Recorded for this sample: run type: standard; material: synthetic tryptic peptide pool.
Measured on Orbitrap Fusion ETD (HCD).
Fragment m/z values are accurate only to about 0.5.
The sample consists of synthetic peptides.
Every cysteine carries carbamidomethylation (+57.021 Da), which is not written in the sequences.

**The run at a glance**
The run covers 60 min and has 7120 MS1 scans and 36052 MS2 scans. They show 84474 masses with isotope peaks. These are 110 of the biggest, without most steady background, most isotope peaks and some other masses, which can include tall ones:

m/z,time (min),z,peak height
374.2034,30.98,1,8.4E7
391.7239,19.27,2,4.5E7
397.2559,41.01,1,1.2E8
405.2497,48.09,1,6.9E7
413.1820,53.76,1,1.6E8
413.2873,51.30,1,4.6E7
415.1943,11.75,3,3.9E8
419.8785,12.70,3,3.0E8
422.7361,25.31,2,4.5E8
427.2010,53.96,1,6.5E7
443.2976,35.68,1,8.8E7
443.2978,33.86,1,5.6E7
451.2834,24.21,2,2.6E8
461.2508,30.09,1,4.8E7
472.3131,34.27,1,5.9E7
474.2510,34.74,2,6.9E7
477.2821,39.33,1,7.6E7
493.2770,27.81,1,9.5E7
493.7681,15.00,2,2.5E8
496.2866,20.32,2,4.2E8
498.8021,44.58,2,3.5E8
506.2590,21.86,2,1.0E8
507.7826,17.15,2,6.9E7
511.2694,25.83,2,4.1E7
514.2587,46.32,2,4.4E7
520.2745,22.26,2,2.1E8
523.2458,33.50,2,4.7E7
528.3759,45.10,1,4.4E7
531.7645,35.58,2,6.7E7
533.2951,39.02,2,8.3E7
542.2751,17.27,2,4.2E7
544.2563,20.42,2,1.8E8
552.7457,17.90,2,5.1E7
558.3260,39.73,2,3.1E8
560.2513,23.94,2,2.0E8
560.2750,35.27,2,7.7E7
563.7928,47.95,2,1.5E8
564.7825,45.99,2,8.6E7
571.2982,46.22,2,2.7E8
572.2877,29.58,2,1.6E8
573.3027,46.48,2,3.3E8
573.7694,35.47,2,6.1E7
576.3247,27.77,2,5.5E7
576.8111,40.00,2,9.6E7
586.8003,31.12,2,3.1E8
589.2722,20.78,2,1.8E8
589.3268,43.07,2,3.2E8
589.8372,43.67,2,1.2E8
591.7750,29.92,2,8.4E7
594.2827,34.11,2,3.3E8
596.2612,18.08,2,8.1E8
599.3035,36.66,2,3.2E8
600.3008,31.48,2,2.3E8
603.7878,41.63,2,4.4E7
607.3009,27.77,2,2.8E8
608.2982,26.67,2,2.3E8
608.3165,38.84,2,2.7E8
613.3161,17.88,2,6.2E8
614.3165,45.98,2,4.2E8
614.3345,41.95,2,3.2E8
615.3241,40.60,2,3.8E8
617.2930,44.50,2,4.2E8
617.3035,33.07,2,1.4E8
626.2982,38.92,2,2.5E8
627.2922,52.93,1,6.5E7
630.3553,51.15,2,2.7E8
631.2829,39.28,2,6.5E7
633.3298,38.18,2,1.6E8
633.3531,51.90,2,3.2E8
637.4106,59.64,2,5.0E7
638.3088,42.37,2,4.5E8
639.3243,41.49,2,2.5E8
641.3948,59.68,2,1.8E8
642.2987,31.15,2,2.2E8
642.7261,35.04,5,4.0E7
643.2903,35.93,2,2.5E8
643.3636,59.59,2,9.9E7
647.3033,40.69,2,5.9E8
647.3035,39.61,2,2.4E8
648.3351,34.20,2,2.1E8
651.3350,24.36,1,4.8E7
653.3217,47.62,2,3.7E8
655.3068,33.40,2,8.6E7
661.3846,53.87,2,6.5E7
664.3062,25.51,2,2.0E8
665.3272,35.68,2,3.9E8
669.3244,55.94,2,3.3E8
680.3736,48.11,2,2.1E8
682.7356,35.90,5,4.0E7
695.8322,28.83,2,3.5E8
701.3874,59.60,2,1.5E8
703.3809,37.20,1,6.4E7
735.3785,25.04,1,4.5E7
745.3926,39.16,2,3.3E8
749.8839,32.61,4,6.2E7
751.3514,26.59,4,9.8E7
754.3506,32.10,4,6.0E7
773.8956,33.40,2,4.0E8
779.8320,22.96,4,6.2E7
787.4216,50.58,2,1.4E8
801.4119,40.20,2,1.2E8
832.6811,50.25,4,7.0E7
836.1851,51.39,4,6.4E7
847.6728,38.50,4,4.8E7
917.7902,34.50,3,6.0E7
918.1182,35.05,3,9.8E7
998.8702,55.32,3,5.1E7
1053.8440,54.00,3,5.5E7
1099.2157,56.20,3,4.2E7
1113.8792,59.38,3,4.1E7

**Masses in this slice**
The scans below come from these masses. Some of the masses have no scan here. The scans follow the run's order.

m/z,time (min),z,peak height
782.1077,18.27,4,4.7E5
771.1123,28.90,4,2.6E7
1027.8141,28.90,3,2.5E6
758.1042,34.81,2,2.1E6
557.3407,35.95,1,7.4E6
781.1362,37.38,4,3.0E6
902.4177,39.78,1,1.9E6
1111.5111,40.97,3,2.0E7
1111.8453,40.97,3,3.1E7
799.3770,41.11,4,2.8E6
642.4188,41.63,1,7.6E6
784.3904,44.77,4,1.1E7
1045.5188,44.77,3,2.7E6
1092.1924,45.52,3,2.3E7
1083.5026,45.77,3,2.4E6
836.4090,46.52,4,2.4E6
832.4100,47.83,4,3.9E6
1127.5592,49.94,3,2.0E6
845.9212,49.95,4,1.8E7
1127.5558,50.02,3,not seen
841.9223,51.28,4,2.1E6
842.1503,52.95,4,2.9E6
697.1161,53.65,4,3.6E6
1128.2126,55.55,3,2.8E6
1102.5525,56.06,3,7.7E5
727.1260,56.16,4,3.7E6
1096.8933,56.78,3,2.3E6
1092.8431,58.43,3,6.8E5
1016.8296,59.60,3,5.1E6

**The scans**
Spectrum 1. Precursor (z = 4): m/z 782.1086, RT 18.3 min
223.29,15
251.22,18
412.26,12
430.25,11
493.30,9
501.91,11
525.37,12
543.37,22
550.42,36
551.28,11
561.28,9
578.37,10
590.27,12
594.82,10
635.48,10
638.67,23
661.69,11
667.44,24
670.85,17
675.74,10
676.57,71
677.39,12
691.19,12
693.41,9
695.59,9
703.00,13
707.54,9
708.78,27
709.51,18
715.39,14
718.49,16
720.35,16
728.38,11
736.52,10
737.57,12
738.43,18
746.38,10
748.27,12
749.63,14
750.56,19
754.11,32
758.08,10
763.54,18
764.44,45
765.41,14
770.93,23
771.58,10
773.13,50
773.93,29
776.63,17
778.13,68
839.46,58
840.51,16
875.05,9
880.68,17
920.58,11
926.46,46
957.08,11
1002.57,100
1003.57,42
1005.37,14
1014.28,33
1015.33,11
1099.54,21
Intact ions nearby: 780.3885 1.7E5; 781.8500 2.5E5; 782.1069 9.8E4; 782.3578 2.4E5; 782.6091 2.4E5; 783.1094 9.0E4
Peptide: SYVHSSLHRHIISHSGNNPYGCEECGK
Estimated probability: 0.90
Peak annotations: 493.30 y4; 839.46 y7; 1002.57 y8; 501.91 y8^2; 1099.54 y9; 550.42 y9^2; 736.52 y13^2; 926.46 y24^3; 251.22 b2; 957.08 b17^2; 1014.28 b18^2; 676.57 b18^3; 223.29 a2; 840.51 y7 iso1; 1003.57 y8 iso1

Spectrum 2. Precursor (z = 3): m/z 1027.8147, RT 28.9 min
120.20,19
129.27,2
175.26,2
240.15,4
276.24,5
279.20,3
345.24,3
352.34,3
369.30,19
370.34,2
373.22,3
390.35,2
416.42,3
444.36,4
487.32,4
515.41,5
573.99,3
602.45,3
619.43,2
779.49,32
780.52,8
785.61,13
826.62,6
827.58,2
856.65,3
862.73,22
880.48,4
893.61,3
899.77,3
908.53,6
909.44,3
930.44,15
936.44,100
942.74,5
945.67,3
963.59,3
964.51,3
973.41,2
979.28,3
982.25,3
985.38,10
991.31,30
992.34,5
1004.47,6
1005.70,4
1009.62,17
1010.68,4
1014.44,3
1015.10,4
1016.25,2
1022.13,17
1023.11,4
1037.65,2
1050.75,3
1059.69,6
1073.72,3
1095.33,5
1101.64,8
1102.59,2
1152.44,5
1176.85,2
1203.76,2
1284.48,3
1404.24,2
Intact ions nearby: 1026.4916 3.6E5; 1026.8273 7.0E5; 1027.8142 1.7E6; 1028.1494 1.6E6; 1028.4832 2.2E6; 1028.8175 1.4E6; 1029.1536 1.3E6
Peptide: AGFPAASQYAHPCPGPPTAGHTEPPSEPPR
Estimated probability: 0.99
Peak annotations: 175.26 y1; 369.30 y3; 779.49 y7; 390.35 y7^2; 908.53 y8; 1009.62 y9; 573.99 y10^2; 1203.76 y11; 785.61 y15^2; 862.73 y17^2; 942.74 y18^2; 991.31 y19^2; 1059.69 y20^2; 1095.33 y21^2; 1176.85 y22^2; 936.44 y27^3; 985.38 y28^3; 129.27 b2; 276.24 b3; 373.22 b4; 444.36 b5; 515.41 b6; 893.61 b9; 964.51 b10; 1101.64 b11; 352.34 y3-NH3; 345.24 a4; 487.32 a6; 1022.13 parent-H2O^3; 120.20 Imm-F; 370.34 y3 iso1; 780.52 y7 iso1; 909.44 y8 iso1; 1010.68 y9 iso1; 1102.59 b11 iso1

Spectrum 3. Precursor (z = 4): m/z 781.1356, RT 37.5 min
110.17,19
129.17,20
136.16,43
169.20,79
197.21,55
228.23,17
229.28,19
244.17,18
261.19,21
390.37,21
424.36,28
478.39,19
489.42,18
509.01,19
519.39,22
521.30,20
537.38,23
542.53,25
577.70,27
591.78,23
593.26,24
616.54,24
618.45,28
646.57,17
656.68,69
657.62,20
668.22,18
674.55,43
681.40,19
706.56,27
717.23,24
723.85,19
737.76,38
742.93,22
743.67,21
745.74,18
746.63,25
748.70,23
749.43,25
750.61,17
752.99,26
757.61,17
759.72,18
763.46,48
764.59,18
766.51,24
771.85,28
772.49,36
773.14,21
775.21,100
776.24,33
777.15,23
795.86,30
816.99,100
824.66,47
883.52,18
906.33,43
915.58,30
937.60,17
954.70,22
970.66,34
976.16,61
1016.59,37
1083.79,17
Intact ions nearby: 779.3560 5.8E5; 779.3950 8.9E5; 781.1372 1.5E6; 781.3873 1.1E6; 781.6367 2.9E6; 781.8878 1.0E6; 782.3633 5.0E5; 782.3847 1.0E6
Peptide: PVVQIHPPSGAVEYVGNM[Oxidation]TLTCHVEGGTR
Estimated probability: 0.90
Peak annotations: 390.37 y4; 519.39 y5; 618.45 y6; 915.58 y8; 1016.59 y9; 509.01 y9^2; 775.21 y14^2; 824.66 y15^2; 906.33 y16^2; 970.66 y17^2; 816.99 y23^3; 976.16 y27^3; 197.21 b2; 424.36 b4; 537.38 b5; 674.55 b6; 478.39 b9^2; 1083.79 b11; 542.53 b11^2; 656.68 b13^2; 737.76 b14^2; 169.20 a2; 646.57 a6; 937.60 b9-H2O or b18-H2O^2; 110.17 Imm-H; 136.16 Imm-Y

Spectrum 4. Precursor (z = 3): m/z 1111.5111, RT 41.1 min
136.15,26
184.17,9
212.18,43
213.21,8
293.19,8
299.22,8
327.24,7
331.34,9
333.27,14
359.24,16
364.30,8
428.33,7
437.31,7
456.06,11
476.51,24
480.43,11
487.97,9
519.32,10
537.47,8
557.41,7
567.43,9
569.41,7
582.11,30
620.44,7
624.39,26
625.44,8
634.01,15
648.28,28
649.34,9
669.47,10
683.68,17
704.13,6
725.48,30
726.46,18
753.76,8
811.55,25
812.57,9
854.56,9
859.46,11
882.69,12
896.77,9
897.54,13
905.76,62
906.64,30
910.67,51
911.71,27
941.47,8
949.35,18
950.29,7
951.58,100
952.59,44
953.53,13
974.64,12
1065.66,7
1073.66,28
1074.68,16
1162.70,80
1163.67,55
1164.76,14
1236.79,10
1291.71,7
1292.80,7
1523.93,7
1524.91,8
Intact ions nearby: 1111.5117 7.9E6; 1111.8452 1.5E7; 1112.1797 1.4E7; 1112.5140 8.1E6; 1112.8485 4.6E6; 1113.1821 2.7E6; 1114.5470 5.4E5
Peptide: VPTERDLVYYEASPNFCEPNPETGSFGTR
Estimated probability: 0.99
Peak annotations: 333.27 y3; 480.43 y4; 567.43 y5; 624.39 y6; 725.48 y7; 854.56 y8; 951.58 y9; 476.51 y9^2; 1065.66 y10; 1162.70 y11; 582.11 y11^2; 1291.71 y12; 905.76 y16^2; 949.35 y17^2; 811.55 b7; 910.67 b8; 456.06 b8^2; 1073.66 b9; 537.47 b9^2; 1236.79 b10; 683.68 b11^2; 1523.93 b13; 941.47 b16^2; 136.15 Imm-Y; 625.44 y6 iso1; 726.46 y7 iso1; 812.57 b7 iso1; 911.71 b8 iso1; 952.59 y9 iso1; 1074.68 b9 iso1; 1163.67 y11 iso1; 1292.80 y12 iso1

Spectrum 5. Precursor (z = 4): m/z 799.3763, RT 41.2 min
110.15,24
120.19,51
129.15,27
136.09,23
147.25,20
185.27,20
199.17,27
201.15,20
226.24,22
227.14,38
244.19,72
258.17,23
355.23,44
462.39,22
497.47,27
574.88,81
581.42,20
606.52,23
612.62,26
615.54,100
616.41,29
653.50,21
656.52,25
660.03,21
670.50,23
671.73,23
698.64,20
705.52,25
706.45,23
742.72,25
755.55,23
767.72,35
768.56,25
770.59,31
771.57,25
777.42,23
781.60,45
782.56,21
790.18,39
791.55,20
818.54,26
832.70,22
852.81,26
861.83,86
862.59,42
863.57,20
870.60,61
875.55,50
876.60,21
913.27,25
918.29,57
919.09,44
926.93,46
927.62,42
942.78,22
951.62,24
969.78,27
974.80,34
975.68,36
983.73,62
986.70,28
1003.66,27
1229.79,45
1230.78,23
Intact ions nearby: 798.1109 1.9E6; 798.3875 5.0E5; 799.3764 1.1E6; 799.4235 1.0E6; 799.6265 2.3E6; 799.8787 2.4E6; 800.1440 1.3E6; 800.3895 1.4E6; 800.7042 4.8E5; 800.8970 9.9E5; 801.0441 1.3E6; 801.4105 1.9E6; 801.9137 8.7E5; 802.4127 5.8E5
Peptide: not identified

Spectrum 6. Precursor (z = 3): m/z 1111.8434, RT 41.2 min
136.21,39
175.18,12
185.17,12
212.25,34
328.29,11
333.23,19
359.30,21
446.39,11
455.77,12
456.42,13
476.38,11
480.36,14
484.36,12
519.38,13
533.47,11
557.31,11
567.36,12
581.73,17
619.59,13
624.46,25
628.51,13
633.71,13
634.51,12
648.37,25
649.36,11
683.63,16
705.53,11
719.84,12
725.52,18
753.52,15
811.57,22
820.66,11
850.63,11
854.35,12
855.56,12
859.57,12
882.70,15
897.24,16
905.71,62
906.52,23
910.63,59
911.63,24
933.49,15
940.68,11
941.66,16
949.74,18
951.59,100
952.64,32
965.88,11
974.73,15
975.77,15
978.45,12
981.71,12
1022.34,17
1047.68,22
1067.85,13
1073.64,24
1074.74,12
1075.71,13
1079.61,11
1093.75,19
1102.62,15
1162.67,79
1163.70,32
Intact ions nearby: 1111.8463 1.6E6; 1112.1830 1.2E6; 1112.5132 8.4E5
Peptide: VPTERDLVYYEASPNFCEPNPETGSFGTR picked at isotope +1
Estimated probability: 0.70
Other possibilities: VPTERDLVYYEASPN[Deamidated]FCEPNPETGSFGTR (prob. 0.15); something unlisted (prob. 0.15)
The 1 Da shift has two readings: isotope or deamidation.
Peak annotations under the best match: 175.18 y1; 333.23 y3; 480.36 y4; 567.36 y5; 624.46 y6; 725.52 y7; 951.59 y9; 476.38 y9^2; 533.47 y10^2; 1162.67 y11; 905.71 y16^2; 811.57 b7; 910.63 b8; 1073.64 b9; 683.63 b11^2; 941.66 b16^2; 136.21 Imm-Y; 911.63 b8 iso1; 952.64 y9 iso1; 1074.74 b9 iso1; 1163.70 y11 iso1

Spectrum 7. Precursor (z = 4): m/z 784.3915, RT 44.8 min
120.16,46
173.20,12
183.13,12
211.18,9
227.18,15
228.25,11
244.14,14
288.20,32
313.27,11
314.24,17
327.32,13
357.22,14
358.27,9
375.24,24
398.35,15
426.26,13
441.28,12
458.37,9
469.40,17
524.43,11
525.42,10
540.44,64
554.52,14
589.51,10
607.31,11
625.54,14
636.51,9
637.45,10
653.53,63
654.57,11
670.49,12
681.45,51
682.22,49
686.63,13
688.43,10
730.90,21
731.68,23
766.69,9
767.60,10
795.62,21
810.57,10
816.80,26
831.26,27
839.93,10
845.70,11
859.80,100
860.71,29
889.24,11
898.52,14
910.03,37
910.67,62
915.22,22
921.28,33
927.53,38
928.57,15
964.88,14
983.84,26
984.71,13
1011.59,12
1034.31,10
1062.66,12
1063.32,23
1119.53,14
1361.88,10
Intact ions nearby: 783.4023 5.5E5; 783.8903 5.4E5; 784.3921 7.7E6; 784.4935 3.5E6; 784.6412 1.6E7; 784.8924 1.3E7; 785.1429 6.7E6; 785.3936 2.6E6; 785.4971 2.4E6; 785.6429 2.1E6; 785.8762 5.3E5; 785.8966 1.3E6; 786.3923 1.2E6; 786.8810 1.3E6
Peptide: DGDSPESPILGTFTGAEVPSHLTSNSHILR
Estimated probability: 0.99
Peak annotations: 625.54 y5; 313.27 y5^2; 927.53 y8; 589.51 y10^2; 1361.88 y12; 681.45 y12^2; 795.62 y14^2; 831.26 y15^2; 554.52 y15^3; 859.80 y16^2; 910.03 y17^2; 983.84 y18^2; 1034.31 y19^2; 1062.66 y20^2; 1119.53 y21^2; 816.80 y23^3; 845.70 y24^3; 921.28 y26^3; 173.20 b2; 375.24 b4; 688.43 b7; 898.52 b9; 1011.59 b10; 357.22 b4-H2O; 288.20 y2 or b3; 607.31 y17^3 or y5-H2O; 120.16 Imm-F; 928.57 y8 iso1

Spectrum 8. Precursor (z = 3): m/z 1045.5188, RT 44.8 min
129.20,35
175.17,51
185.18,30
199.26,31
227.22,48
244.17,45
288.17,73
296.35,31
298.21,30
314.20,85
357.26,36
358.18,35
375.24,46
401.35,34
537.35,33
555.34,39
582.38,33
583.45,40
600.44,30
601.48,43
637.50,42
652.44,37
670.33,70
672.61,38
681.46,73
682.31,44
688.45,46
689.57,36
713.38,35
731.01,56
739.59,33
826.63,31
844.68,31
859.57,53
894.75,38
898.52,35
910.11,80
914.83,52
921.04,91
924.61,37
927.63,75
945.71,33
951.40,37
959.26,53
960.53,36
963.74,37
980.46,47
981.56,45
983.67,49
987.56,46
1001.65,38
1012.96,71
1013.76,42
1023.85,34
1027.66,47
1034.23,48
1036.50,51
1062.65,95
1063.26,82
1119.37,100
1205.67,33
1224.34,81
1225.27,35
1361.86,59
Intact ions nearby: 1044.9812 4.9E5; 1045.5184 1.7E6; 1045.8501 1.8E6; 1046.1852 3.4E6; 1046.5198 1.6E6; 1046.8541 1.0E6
The same neutral mass as scan 7, at another charge and at about the same time. Shared peaks include scan 7's y12, y16^2, y17^2, y18^2, y19^2, y20^2, y21^2 and y26^3.
Peptide: DGDSPESPILGTFTGAEVPSHLTSNSHILR
Estimated probability: 0.99
Peak annotations: 175.17 y1; 401.35 y3; 739.59 y6; 826.63 y7; 927.63 y8; 1361.86 y12; 859.57 y16^2; 910.11 y17^2; 983.67 y18^2; 1034.23 y19^2; 1062.65 y20^2; 1119.37 y21^2; 1224.34 y23^2; 921.04 y26^3; 375.24 b4; 688.45 b7; 898.52 b9; 288.17 b3 or y2

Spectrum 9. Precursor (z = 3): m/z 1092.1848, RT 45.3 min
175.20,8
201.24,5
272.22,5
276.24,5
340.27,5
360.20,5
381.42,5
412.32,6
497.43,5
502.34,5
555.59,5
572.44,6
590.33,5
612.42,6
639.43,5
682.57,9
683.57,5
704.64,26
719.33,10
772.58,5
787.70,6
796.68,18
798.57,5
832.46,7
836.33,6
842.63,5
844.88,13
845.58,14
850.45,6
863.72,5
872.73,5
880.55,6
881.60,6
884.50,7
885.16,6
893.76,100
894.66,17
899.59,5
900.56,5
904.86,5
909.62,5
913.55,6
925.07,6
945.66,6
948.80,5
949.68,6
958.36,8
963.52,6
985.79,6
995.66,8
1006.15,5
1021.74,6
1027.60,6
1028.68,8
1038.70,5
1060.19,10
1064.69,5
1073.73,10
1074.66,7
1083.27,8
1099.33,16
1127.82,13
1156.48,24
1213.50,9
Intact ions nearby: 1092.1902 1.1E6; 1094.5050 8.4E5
Peptide: ETTEEM[Oxidation]LLGGPGQ[Deamidated]EPPPSPSLDDYVRSISR
Estimated probability: 0.65
Other possibilities: something unlisted (prob. 0.35)
Peak annotations: 175.20 y1; 880.55 y7; 995.66 y8; 704.64 y12^2; 796.68 y14^2; 844.88 y15^2; 893.76 y16^2; 1099.33 y20^2; 590.33 b5; 850.45 b7; 963.52 b8; 842.63 b16^2; 1083.27 b21^2; 719.33 b6-H2O; 832.46 b7-H2O; 1156.48 y22^2 or b11-H2O; 1213.50 y23^2 or b12-H2O

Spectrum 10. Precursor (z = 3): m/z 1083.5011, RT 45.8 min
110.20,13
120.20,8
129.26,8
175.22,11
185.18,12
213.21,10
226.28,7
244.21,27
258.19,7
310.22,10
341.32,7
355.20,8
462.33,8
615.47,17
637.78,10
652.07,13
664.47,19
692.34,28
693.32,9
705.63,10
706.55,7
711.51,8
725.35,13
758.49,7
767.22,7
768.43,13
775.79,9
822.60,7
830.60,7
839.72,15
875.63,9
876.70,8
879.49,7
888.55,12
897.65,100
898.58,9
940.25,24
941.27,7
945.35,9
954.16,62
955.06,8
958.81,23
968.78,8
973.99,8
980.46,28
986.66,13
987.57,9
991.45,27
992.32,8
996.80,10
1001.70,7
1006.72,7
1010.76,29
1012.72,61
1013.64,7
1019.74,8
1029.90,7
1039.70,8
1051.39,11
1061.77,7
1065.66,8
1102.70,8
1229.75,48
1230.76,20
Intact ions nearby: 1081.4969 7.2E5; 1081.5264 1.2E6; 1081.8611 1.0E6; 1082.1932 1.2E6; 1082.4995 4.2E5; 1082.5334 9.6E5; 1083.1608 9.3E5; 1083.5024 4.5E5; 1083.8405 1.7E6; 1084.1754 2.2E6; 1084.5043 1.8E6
Peptide: [Gln->pyro-Glu]-QEAADGHPAMSSHFTQDLLPEQGIQDAFPK
Estimated probability: 0.90
Peak annotations: 244.21 y2; 462.33 y4; 705.63 y6; 875.63 y8; 1229.75 y11; 615.47 y11^2; 692.34 b7; 991.45 b10; 652.07 b13^2; 725.35 b14^2; 775.79 b15^2; 839.72 b16^2; 897.65 b17^2; 954.16 b18^2; 1010.76 b19^2; 129.26 y1-H2O; 226.28 y2-H2O; 888.55 b17-H2O^2; 1001.70 b19-H2O^2; 213.21 a2; 355.20 a4; 110.20 Imm-H; 120.20 Imm-F; 693.32 b7 iso1; 992.32 b10 iso1

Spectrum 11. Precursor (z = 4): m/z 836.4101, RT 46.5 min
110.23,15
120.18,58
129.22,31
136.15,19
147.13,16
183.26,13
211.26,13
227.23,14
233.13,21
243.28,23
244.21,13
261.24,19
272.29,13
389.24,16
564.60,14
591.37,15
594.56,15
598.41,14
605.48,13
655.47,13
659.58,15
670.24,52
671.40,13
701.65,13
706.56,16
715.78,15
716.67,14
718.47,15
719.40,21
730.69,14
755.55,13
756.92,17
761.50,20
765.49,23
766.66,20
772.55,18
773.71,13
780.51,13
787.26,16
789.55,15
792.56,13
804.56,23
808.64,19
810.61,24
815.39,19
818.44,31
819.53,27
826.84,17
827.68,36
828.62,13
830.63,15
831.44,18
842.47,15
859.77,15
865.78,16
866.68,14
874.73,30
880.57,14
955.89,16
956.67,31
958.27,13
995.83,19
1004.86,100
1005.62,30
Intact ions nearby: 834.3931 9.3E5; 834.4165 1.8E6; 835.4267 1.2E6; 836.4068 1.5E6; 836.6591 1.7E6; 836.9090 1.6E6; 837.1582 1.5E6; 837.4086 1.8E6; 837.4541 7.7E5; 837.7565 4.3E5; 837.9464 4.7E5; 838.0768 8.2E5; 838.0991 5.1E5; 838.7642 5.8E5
Peptide: LKESLM[Oxidation]TPGSGAFPYQSDFWQHLQSSGLSK
Estimated probability: 0.90
Peak annotations: 147.13 y1; 706.56 y7; 956.67 y9; 810.61 y14^2; 874.73 y15^2; 1004.86 y17^2; 670.24 y17^3; 718.47 b6; 129.22 y1-H2O; 842.47 y23^3 or b22^3; 110.23 Imm-H; 120.18 Imm-F; 136.15 Imm-Y

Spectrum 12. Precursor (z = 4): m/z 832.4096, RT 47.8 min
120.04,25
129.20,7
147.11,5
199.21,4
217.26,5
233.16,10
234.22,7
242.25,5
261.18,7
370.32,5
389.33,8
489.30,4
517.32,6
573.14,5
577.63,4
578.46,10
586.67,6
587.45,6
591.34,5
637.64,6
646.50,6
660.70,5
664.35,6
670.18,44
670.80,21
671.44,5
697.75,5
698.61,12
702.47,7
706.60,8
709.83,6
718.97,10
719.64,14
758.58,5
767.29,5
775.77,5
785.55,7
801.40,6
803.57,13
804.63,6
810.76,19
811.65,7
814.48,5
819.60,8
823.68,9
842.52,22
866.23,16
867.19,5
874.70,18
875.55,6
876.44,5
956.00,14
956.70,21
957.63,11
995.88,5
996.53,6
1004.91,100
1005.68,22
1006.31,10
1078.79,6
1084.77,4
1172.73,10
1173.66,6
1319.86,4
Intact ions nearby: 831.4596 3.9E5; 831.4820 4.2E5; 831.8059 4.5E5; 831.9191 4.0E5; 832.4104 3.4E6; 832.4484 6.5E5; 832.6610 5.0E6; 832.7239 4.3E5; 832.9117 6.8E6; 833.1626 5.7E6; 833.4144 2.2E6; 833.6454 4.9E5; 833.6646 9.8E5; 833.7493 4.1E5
Against scan 11, this peptide measures about 16.00 Da lighter. The peaks in common include scan 11's y1, y7, y9, y14^2, y15^2, y17^2 and y17^3. Shifted by that mass: scan 11's b6 to 702.47.
Peptide: LKESLMTPGSGAFPYQSDFWQHLQSSGLSK
Estimated probability: 0.99
Peak annotations: 147.11 y1; 578.46 y6; 706.60 y7; 819.60 y8; 956.70 y9; 1084.77 y10; 810.76 y14^2; 874.70 y15^2; 1004.91 y17^2; 670.18 y17^3; 842.52 y23^3; 242.25 b2; 702.47 b6; 803.57 b7; 1172.73 b12; 1319.86 b13; 129.20 y1-H2O; 217.26 y2-NH3; 785.55 b7-H2O; 120.04 Imm-F; 804.63 b7 iso1; 1173.66 b12 iso1

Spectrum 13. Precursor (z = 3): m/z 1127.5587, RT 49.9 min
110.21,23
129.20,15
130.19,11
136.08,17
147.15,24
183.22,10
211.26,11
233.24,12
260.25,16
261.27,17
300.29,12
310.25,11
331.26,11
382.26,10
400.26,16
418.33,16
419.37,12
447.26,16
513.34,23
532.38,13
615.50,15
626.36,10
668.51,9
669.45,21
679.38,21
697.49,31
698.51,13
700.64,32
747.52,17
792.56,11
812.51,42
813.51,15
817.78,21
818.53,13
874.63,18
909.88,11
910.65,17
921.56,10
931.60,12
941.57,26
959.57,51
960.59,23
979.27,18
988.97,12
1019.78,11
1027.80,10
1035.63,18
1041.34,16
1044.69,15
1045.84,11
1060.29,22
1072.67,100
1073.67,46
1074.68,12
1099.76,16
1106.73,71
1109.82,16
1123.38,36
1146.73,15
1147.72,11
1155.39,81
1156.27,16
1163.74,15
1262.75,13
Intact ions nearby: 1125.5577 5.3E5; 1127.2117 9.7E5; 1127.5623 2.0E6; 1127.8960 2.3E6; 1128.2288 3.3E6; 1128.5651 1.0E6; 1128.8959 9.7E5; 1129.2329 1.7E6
Peptide: FLGELHDFIPGTSGYLAYHVQNEINM[Oxidation]SAIK
Estimated probability: 0.99
Peak annotations: 147.15 y1; 260.25 y2; 331.26 y3; 418.33 y4; 679.38 y6; 792.56 y7; 921.56 y8; 1035.63 y9; 1163.74 y10; 1262.75 y11; 700.64 y12^2; 1027.80 y18^2; 1106.73 y20^2; 1155.39 y21^2; 979.27 y26^3; 261.27 b2; 447.26 b4; 697.49 b6; 812.51 b7; 959.57 b8; 1072.67 b9; 1060.29 b19^2; 1109.82 b20^2; 129.20 y1-H2O; 300.29 b3-H2O; 233.24 a2; 532.38 a5; 669.45 a6; 931.60 a8; 1044.69 a9; 941.57 b8-H2O or y25^3; 1041.34 b28^3 or y28^3; 110.21 Imm-H; 136.08 Imm-Y; 698.51 b6 iso1; 813.51 b7 iso1; 960.59 b8 iso1; 1073.67 b9 iso1

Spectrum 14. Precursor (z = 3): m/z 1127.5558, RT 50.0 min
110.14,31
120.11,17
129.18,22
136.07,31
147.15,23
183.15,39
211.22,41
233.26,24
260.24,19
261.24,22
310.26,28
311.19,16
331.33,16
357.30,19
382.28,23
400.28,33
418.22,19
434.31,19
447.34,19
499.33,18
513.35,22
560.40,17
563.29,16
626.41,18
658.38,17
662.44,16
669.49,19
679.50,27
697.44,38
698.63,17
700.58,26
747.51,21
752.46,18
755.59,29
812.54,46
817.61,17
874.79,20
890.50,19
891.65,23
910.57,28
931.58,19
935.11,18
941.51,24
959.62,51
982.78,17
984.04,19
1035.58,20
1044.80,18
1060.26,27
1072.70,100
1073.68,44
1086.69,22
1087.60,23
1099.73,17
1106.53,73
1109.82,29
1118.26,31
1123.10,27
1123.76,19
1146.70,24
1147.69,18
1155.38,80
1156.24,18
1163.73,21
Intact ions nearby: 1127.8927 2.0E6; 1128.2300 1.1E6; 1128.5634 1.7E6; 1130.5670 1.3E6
Same precursor as scan 13 and at about the same time. Recurring here: scan 13's y2, y3, y6, y9, y10, y12^2, y20^2 and y21^2.
Peptide: FLGELHDFIPGTSGYLAYHVQNEINM[Oxidation]SAIK
Estimated probability: 0.99
Peak annotations: 147.15 y1; 260.24 y2; 331.33 y3; 679.50 y6; 1035.58 y9; 1163.73 y10; 700.58 y12^2; 817.61 y14^2; 984.04 y17^2; 1106.53 y20^2; 1155.38 y21^2; 261.24 b2; 447.34 b4; 560.40 b5; 697.44 b6; 812.54 b7; 959.62 b8; 1072.70 b9; 874.79 b16^2; 1060.26 b19^2; 1109.82 b20^2; 662.44 y6-NH3; 233.26 a2; 669.49 a6; 931.58 a8; 941.51 y25^3 or b8-H2O; 110.14 Imm-H; 120.11 Imm-F; 136.07 Imm-Y; 698.63 b6 iso1; 1073.68 b9 iso1

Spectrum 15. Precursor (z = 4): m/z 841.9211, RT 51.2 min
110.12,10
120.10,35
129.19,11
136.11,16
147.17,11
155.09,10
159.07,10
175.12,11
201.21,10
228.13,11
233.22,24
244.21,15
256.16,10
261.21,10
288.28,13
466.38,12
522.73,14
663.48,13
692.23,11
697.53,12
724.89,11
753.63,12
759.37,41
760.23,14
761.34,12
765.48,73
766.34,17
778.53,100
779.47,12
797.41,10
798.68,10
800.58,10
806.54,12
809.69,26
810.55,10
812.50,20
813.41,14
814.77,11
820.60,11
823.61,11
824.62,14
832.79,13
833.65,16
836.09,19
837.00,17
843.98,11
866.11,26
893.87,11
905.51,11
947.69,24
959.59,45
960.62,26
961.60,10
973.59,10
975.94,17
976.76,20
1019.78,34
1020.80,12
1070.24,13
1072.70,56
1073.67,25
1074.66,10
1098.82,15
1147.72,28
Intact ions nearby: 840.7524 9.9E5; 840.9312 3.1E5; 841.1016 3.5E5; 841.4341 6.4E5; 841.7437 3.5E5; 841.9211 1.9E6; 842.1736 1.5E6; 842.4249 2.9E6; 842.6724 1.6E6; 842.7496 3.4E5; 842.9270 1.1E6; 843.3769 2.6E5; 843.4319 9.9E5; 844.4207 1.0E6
Against scan 14, the neutral mass is about 15.99 Da lighter. Shared peaks include that scan's b2, b6, b7, b8, b9 and y1. Moved by the same mass, divided by the ion's charge: that scan's y6 to 663.48, y10 to 1147.72, y20^2 to 1098.82.
Peptide: FLGELHDFIPGTSGYLAYHVQNEINMSAIK
Estimated probability: 0.99
Peak annotations: 147.17 y1; 663.48 y6; 905.51 y8; 1147.72 y10; 866.11 y15^2; 947.69 y16^2; 1070.24 y19^2; 1098.82 y20^2; 765.48 y21^3; 261.21 b2; 697.53 b6; 812.50 b7; 959.59 b8; 1072.70 b9; 129.19 y1-H2O; 233.22 a2; 1019.78 y18^2 or y9; 110.12 Imm-H; 120.10 Imm-F; 136.11 Imm-Y; 960.62 b8 iso1; 1073.67 b9 iso1

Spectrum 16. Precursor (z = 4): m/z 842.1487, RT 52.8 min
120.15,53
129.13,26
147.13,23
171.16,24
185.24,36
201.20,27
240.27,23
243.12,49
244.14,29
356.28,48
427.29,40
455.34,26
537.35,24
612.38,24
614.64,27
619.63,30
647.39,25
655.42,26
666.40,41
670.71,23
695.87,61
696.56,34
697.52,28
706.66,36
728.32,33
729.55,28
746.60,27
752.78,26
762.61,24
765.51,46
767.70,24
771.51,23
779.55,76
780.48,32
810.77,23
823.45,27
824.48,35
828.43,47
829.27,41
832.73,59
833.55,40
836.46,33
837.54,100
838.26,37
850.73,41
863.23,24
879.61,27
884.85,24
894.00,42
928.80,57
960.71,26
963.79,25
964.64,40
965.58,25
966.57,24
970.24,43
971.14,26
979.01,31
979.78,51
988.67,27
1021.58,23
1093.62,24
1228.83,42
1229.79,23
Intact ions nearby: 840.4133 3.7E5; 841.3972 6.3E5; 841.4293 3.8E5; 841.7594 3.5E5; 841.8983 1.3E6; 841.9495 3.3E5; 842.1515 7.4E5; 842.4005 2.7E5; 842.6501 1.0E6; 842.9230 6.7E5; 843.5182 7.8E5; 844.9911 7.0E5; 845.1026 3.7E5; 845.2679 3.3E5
Peptide: ENQYFHVHGGIEFDISTPSIENALEDFQK picked at isotope +1
Estimated probability: 0.60
Other possibilities: ENQ[Deamidated]YFHVHGGIEFDISTPSIENALEDFQK (prob. 0.20); something unlisted (prob. 0.20)
The 1 Da shift has two readings: isotope or deamidation.
Peak annotations under the best match: 147.13 y1; 537.35 y4; 666.40 y5; 779.55 y6; 850.73 y7; 964.64 y8; 1093.62 y9; 647.39 y11^2; 746.60 y13^2; 706.66 b12^2; 894.00 b15^2; 863.23 b23^3; 120.15 Imm-F; 780.48 y6 iso1; 965.58 y8 iso1

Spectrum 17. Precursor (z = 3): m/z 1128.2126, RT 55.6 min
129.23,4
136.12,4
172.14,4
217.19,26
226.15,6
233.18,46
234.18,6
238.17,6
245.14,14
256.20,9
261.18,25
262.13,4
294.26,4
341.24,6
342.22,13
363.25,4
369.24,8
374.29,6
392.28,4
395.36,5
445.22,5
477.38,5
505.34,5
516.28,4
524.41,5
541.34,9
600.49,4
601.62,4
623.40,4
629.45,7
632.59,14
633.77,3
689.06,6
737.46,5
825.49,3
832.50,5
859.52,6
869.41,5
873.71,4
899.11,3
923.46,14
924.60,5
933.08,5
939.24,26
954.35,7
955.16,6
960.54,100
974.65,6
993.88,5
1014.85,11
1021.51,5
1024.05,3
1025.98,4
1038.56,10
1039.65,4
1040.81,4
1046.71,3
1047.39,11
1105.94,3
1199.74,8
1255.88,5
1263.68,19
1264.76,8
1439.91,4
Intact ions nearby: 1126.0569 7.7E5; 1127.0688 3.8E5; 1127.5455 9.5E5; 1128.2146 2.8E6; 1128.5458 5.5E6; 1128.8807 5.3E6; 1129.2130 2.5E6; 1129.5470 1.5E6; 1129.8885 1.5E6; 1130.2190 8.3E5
Peptide: MLPYPSALGDQYWEEILLPKN[Deamidated]GENVETM[Oxidation]K
Estimated probability: 0.95
Peak annotations: 294.26 y2; 395.36 y3; 524.41 y4; 623.40 y5; 737.46 y6; 369.24 y6^2; 923.46 y8; 1038.56 y9; 1263.68 y11; 632.59 y11^2; 689.06 y12^2; 1024.05 y17^2; 1255.88 y21^2; 1439.91 y25^2; 960.54 y25^3; 1014.85 y26^3; 245.14 b2; 342.22 b3; 505.34 b4; 129.23 y1-H2O; 1021.51 y9-NH3; 217.19 a2; 136.12 Imm-Y; 924.60 y8 iso1; 1039.65 y9 iso1; 1264.76 y11 iso1

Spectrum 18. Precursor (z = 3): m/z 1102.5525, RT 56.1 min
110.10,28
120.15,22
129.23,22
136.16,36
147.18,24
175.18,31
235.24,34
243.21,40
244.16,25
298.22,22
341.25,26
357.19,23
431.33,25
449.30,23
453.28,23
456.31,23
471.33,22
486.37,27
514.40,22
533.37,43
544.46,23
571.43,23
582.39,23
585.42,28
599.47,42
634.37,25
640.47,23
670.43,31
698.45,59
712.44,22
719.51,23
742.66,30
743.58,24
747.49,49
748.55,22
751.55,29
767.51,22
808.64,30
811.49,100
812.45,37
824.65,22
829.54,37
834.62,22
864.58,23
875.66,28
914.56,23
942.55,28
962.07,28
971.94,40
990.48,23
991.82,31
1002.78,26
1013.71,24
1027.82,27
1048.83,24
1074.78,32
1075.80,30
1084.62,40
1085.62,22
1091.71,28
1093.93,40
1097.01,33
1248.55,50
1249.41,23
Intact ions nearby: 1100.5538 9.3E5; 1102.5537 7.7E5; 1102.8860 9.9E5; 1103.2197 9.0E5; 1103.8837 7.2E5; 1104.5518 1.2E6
Peptide: LEENLIILSQVMGM[Oxidation]AYPSCHSCVLILGNK
Estimated probability: 0.75
Other possibilities: LEENLIILSQVM[Oxidation]GMAYPSCHSCVLILGNK (prob. 0.15)
The fragments leave the site open.
Peak annotations under the best match: 147.18 y1; 431.33 y4; 544.46 y5; 824.65 y14^2; 962.07 y17^2; 1027.82 y18^2; 243.21 b2; 486.37 b4; 599.47 b5; 712.44 b6; 640.47 y6-NH3; 1074.78 b19-H2O^2; 110.10 Imm-H; 136.16 Imm-Y

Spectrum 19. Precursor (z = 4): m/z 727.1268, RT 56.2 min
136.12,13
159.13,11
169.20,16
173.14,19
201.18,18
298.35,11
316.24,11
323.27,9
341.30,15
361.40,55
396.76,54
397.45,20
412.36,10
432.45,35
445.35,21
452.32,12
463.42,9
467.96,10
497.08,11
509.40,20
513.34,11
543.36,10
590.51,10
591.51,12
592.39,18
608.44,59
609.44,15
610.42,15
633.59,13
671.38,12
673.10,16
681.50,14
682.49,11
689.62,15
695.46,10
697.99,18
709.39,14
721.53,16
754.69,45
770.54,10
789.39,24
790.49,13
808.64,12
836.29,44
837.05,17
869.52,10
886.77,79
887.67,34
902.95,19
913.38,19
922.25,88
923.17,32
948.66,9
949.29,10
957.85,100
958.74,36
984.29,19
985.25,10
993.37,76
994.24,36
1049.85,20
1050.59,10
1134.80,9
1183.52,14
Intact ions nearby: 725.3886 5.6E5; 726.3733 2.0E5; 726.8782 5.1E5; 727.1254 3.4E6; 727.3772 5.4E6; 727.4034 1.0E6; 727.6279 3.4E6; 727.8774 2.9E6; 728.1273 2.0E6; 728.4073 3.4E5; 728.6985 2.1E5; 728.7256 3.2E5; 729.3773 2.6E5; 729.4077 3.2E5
Peptide: LSPATAPAVLAAATYLQMEHVVQACHR
Estimated probability: 0.99
Peak annotations: 543.36 y4; 671.38 y5; 770.54 y6; 869.52 y7; 697.99 y11^2; 754.69 y12^2; 836.29 y13^2; 886.77 y14^2; 591.51 y14^3; 922.25 y15^2; 957.85 y16^2; 993.37 y17^2; 1049.85 y18^2; 1183.52 y21^2; 789.39 y21^3; 201.18 b2; 298.35 b3; 709.39 b8; 808.64 b9; 452.32 b5-H2O; 173.14 a2; 513.34 a6; 1134.80 y20^2 or b13; 136.12 Imm-Y

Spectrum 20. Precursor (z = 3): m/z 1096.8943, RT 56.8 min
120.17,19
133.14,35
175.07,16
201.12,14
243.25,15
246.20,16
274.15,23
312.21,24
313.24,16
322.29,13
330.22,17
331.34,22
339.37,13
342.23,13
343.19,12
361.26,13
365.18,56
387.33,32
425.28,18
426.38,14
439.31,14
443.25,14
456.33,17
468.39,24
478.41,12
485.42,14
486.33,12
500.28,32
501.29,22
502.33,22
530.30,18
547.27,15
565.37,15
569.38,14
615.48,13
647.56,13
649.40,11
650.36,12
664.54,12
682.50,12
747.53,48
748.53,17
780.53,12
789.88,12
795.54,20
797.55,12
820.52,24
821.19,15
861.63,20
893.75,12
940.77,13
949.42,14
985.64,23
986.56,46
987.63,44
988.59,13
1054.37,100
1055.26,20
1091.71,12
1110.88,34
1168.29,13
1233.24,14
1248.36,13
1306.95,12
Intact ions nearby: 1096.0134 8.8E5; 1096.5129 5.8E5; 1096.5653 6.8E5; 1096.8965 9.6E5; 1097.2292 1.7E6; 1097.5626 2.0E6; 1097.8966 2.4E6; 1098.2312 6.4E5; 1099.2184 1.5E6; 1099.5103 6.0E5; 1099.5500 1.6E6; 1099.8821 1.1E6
Peptide: DAGVVCSGEVGTASPM[Oxidation]ARRHGIPGALTLSLHR
Estimated probability: 0.35
Other possibilities: something unlisted (prob. 0.65)
Peak annotations: 175.07 y1; 312.21 y2; 425.28 y3

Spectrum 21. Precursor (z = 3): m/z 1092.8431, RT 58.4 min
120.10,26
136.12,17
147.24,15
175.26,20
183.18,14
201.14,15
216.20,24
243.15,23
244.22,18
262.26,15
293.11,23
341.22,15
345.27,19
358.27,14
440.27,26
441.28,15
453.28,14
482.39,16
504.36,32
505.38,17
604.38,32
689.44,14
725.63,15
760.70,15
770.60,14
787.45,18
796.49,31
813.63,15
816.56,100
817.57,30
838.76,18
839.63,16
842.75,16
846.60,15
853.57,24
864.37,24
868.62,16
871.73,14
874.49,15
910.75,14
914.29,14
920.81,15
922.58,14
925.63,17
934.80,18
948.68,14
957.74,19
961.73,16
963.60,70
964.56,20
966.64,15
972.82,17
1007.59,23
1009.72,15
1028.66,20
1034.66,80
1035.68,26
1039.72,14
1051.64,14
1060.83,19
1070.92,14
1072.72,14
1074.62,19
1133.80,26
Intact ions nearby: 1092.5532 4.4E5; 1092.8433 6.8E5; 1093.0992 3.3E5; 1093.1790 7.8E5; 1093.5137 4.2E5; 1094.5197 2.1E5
Peptide: AQTFSGHEDALDDFGIYEFVAFPDVSGVSR
Estimated probability: 0.90
Peak annotations: 175.26 y1; 262.26 y2; 505.38 y5; 604.38 y6; 816.56 y8; 963.60 y9; 482.39 y9^2; 1034.66 y10; 1133.80 y11; 1060.83 y19^2; 796.49 b15^2; 934.80 b17^2; 1072.72 b19^2; 183.18 b2-NH3; 925.63 b17-H2O^2; 120.10 Imm-F; 136.12 Imm-Y; 817.57 y8 iso1; 964.56 y9 iso1; 1035.68 y10 iso1

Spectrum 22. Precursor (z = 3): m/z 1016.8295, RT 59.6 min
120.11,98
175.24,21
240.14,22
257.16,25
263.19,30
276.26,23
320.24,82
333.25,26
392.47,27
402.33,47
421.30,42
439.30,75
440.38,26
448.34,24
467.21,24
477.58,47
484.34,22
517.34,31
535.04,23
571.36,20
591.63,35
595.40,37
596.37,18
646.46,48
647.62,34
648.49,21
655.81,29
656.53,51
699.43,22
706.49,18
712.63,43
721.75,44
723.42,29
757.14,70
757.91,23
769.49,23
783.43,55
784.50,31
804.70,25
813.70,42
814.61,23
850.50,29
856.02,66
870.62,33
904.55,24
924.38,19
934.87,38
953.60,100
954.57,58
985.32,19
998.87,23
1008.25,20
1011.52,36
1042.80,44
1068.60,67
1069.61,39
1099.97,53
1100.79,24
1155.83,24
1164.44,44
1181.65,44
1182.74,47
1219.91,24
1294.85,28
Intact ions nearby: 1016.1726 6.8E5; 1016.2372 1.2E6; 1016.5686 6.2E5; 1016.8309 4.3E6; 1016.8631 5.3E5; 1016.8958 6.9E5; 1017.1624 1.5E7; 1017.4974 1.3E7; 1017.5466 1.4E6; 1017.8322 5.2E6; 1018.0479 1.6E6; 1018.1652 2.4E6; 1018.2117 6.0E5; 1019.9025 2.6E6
Peptide: FDGFQQQDSQELLAFLLDGLHEDLNR
Estimated probability: 0.99
Peak annotations: 175.24 y1; 402.33 y3; 517.34 y4; 646.46 y5; 783.43 y6; 392.47 y6^2; 953.60 y8; 477.58 y8^2; 1068.60 y9; 535.04 y9^2; 1181.65 y10; 1294.85 y11; 757.14 y13^2; 813.70 y14^2; 998.87 y17^2; 1099.97 y19^2; 263.19 b2; 320.24 b3; 467.21 b4; 595.40 b5; 723.42 b6; 591.63 y10^2 or b10^2; 804.70 b14^2 or y14-H2O^2; 934.87 y16^2 or b16^2; 120.11 Imm-F; 596.37 b5 iso1; 784.50 y6 iso1; 954.57 y8 iso1; 1069.61 y9 iso1

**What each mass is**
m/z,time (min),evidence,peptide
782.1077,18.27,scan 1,SYVHSSLHRHIISHSGNNPYGCEECGK
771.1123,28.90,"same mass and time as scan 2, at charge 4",AGFPAASQYAHPCPGPPTAGHTEPPSEPPR
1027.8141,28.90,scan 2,AGFPAASQYAHPCPGPPTAGHTEPPSEPPR
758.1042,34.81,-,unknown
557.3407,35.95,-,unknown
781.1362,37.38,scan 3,PVVQIHPPSGAVEYVGNM[Oxidation]TLTCHVEGGTR
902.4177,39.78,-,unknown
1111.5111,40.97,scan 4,VPTERDLVYYEASPNFCEPNPETGSFGTR
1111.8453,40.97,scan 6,VPTERDLVYYEASPNFCEPNPETGSFGTR picked at isotope +1 (uncertain)
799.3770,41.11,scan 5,unknown
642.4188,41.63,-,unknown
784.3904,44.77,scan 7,DGDSPESPILGTFTGAEVPSHLTSNSHILR
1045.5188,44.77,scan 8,DGDSPESPILGTFTGAEVPSHLTSNSHILR
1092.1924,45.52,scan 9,ETTEEM[Oxidation]LLGGPGQ[Deamidated]EPPPSPSLDDYVRSISR (uncertain)
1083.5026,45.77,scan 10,[Gln->pyro-Glu]-QEAADGHPAMSSHFTQDLLPEQGIQDAFPK
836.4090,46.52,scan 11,LKESLM[Oxidation]TPGSGAFPYQSDFWQHLQSSGLSK
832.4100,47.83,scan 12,LKESLMTPGSGAFPYQSDFWQHLQSSGLSK
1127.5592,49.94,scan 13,FLGELHDFIPGTSGYLAYHVQNEINM[Oxidation]SAIK
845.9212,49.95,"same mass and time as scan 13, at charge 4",FLGELHDFIPGTSGYLAYHVQNEINM[Oxidation]SAIK
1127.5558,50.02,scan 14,FLGELHDFIPGTSGYLAYHVQNEINM[Oxidation]SAIK
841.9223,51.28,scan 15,FLGELHDFIPGTSGYLAYHVQNEINMSAIK
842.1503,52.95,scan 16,ENQYFHVHGGIEFDISTPSIENALEDFQK picked at isotope +1 (uncertain)
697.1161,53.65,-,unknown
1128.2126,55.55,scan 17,MLPYPSALGDQYWEEILLPKN[Deamidated]GENVETM[Oxidation]K
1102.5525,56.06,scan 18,LEENLIILSQVMGM[Oxidation]AYPSCHSCVLILGNK (site uncertain)
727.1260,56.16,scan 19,LSPATAPAVLAAATYLQMEHVVQACHR
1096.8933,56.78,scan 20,DAGVVCSGEVGTASPM[Oxidation]ARRHGIPGALTLSLHR (only a guess)
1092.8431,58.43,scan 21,AQTFSGHEDALDDFGIYEFVAFPDVSGVSR
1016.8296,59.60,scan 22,FDGFQQQDSQELLAFLLDGLHEDLNR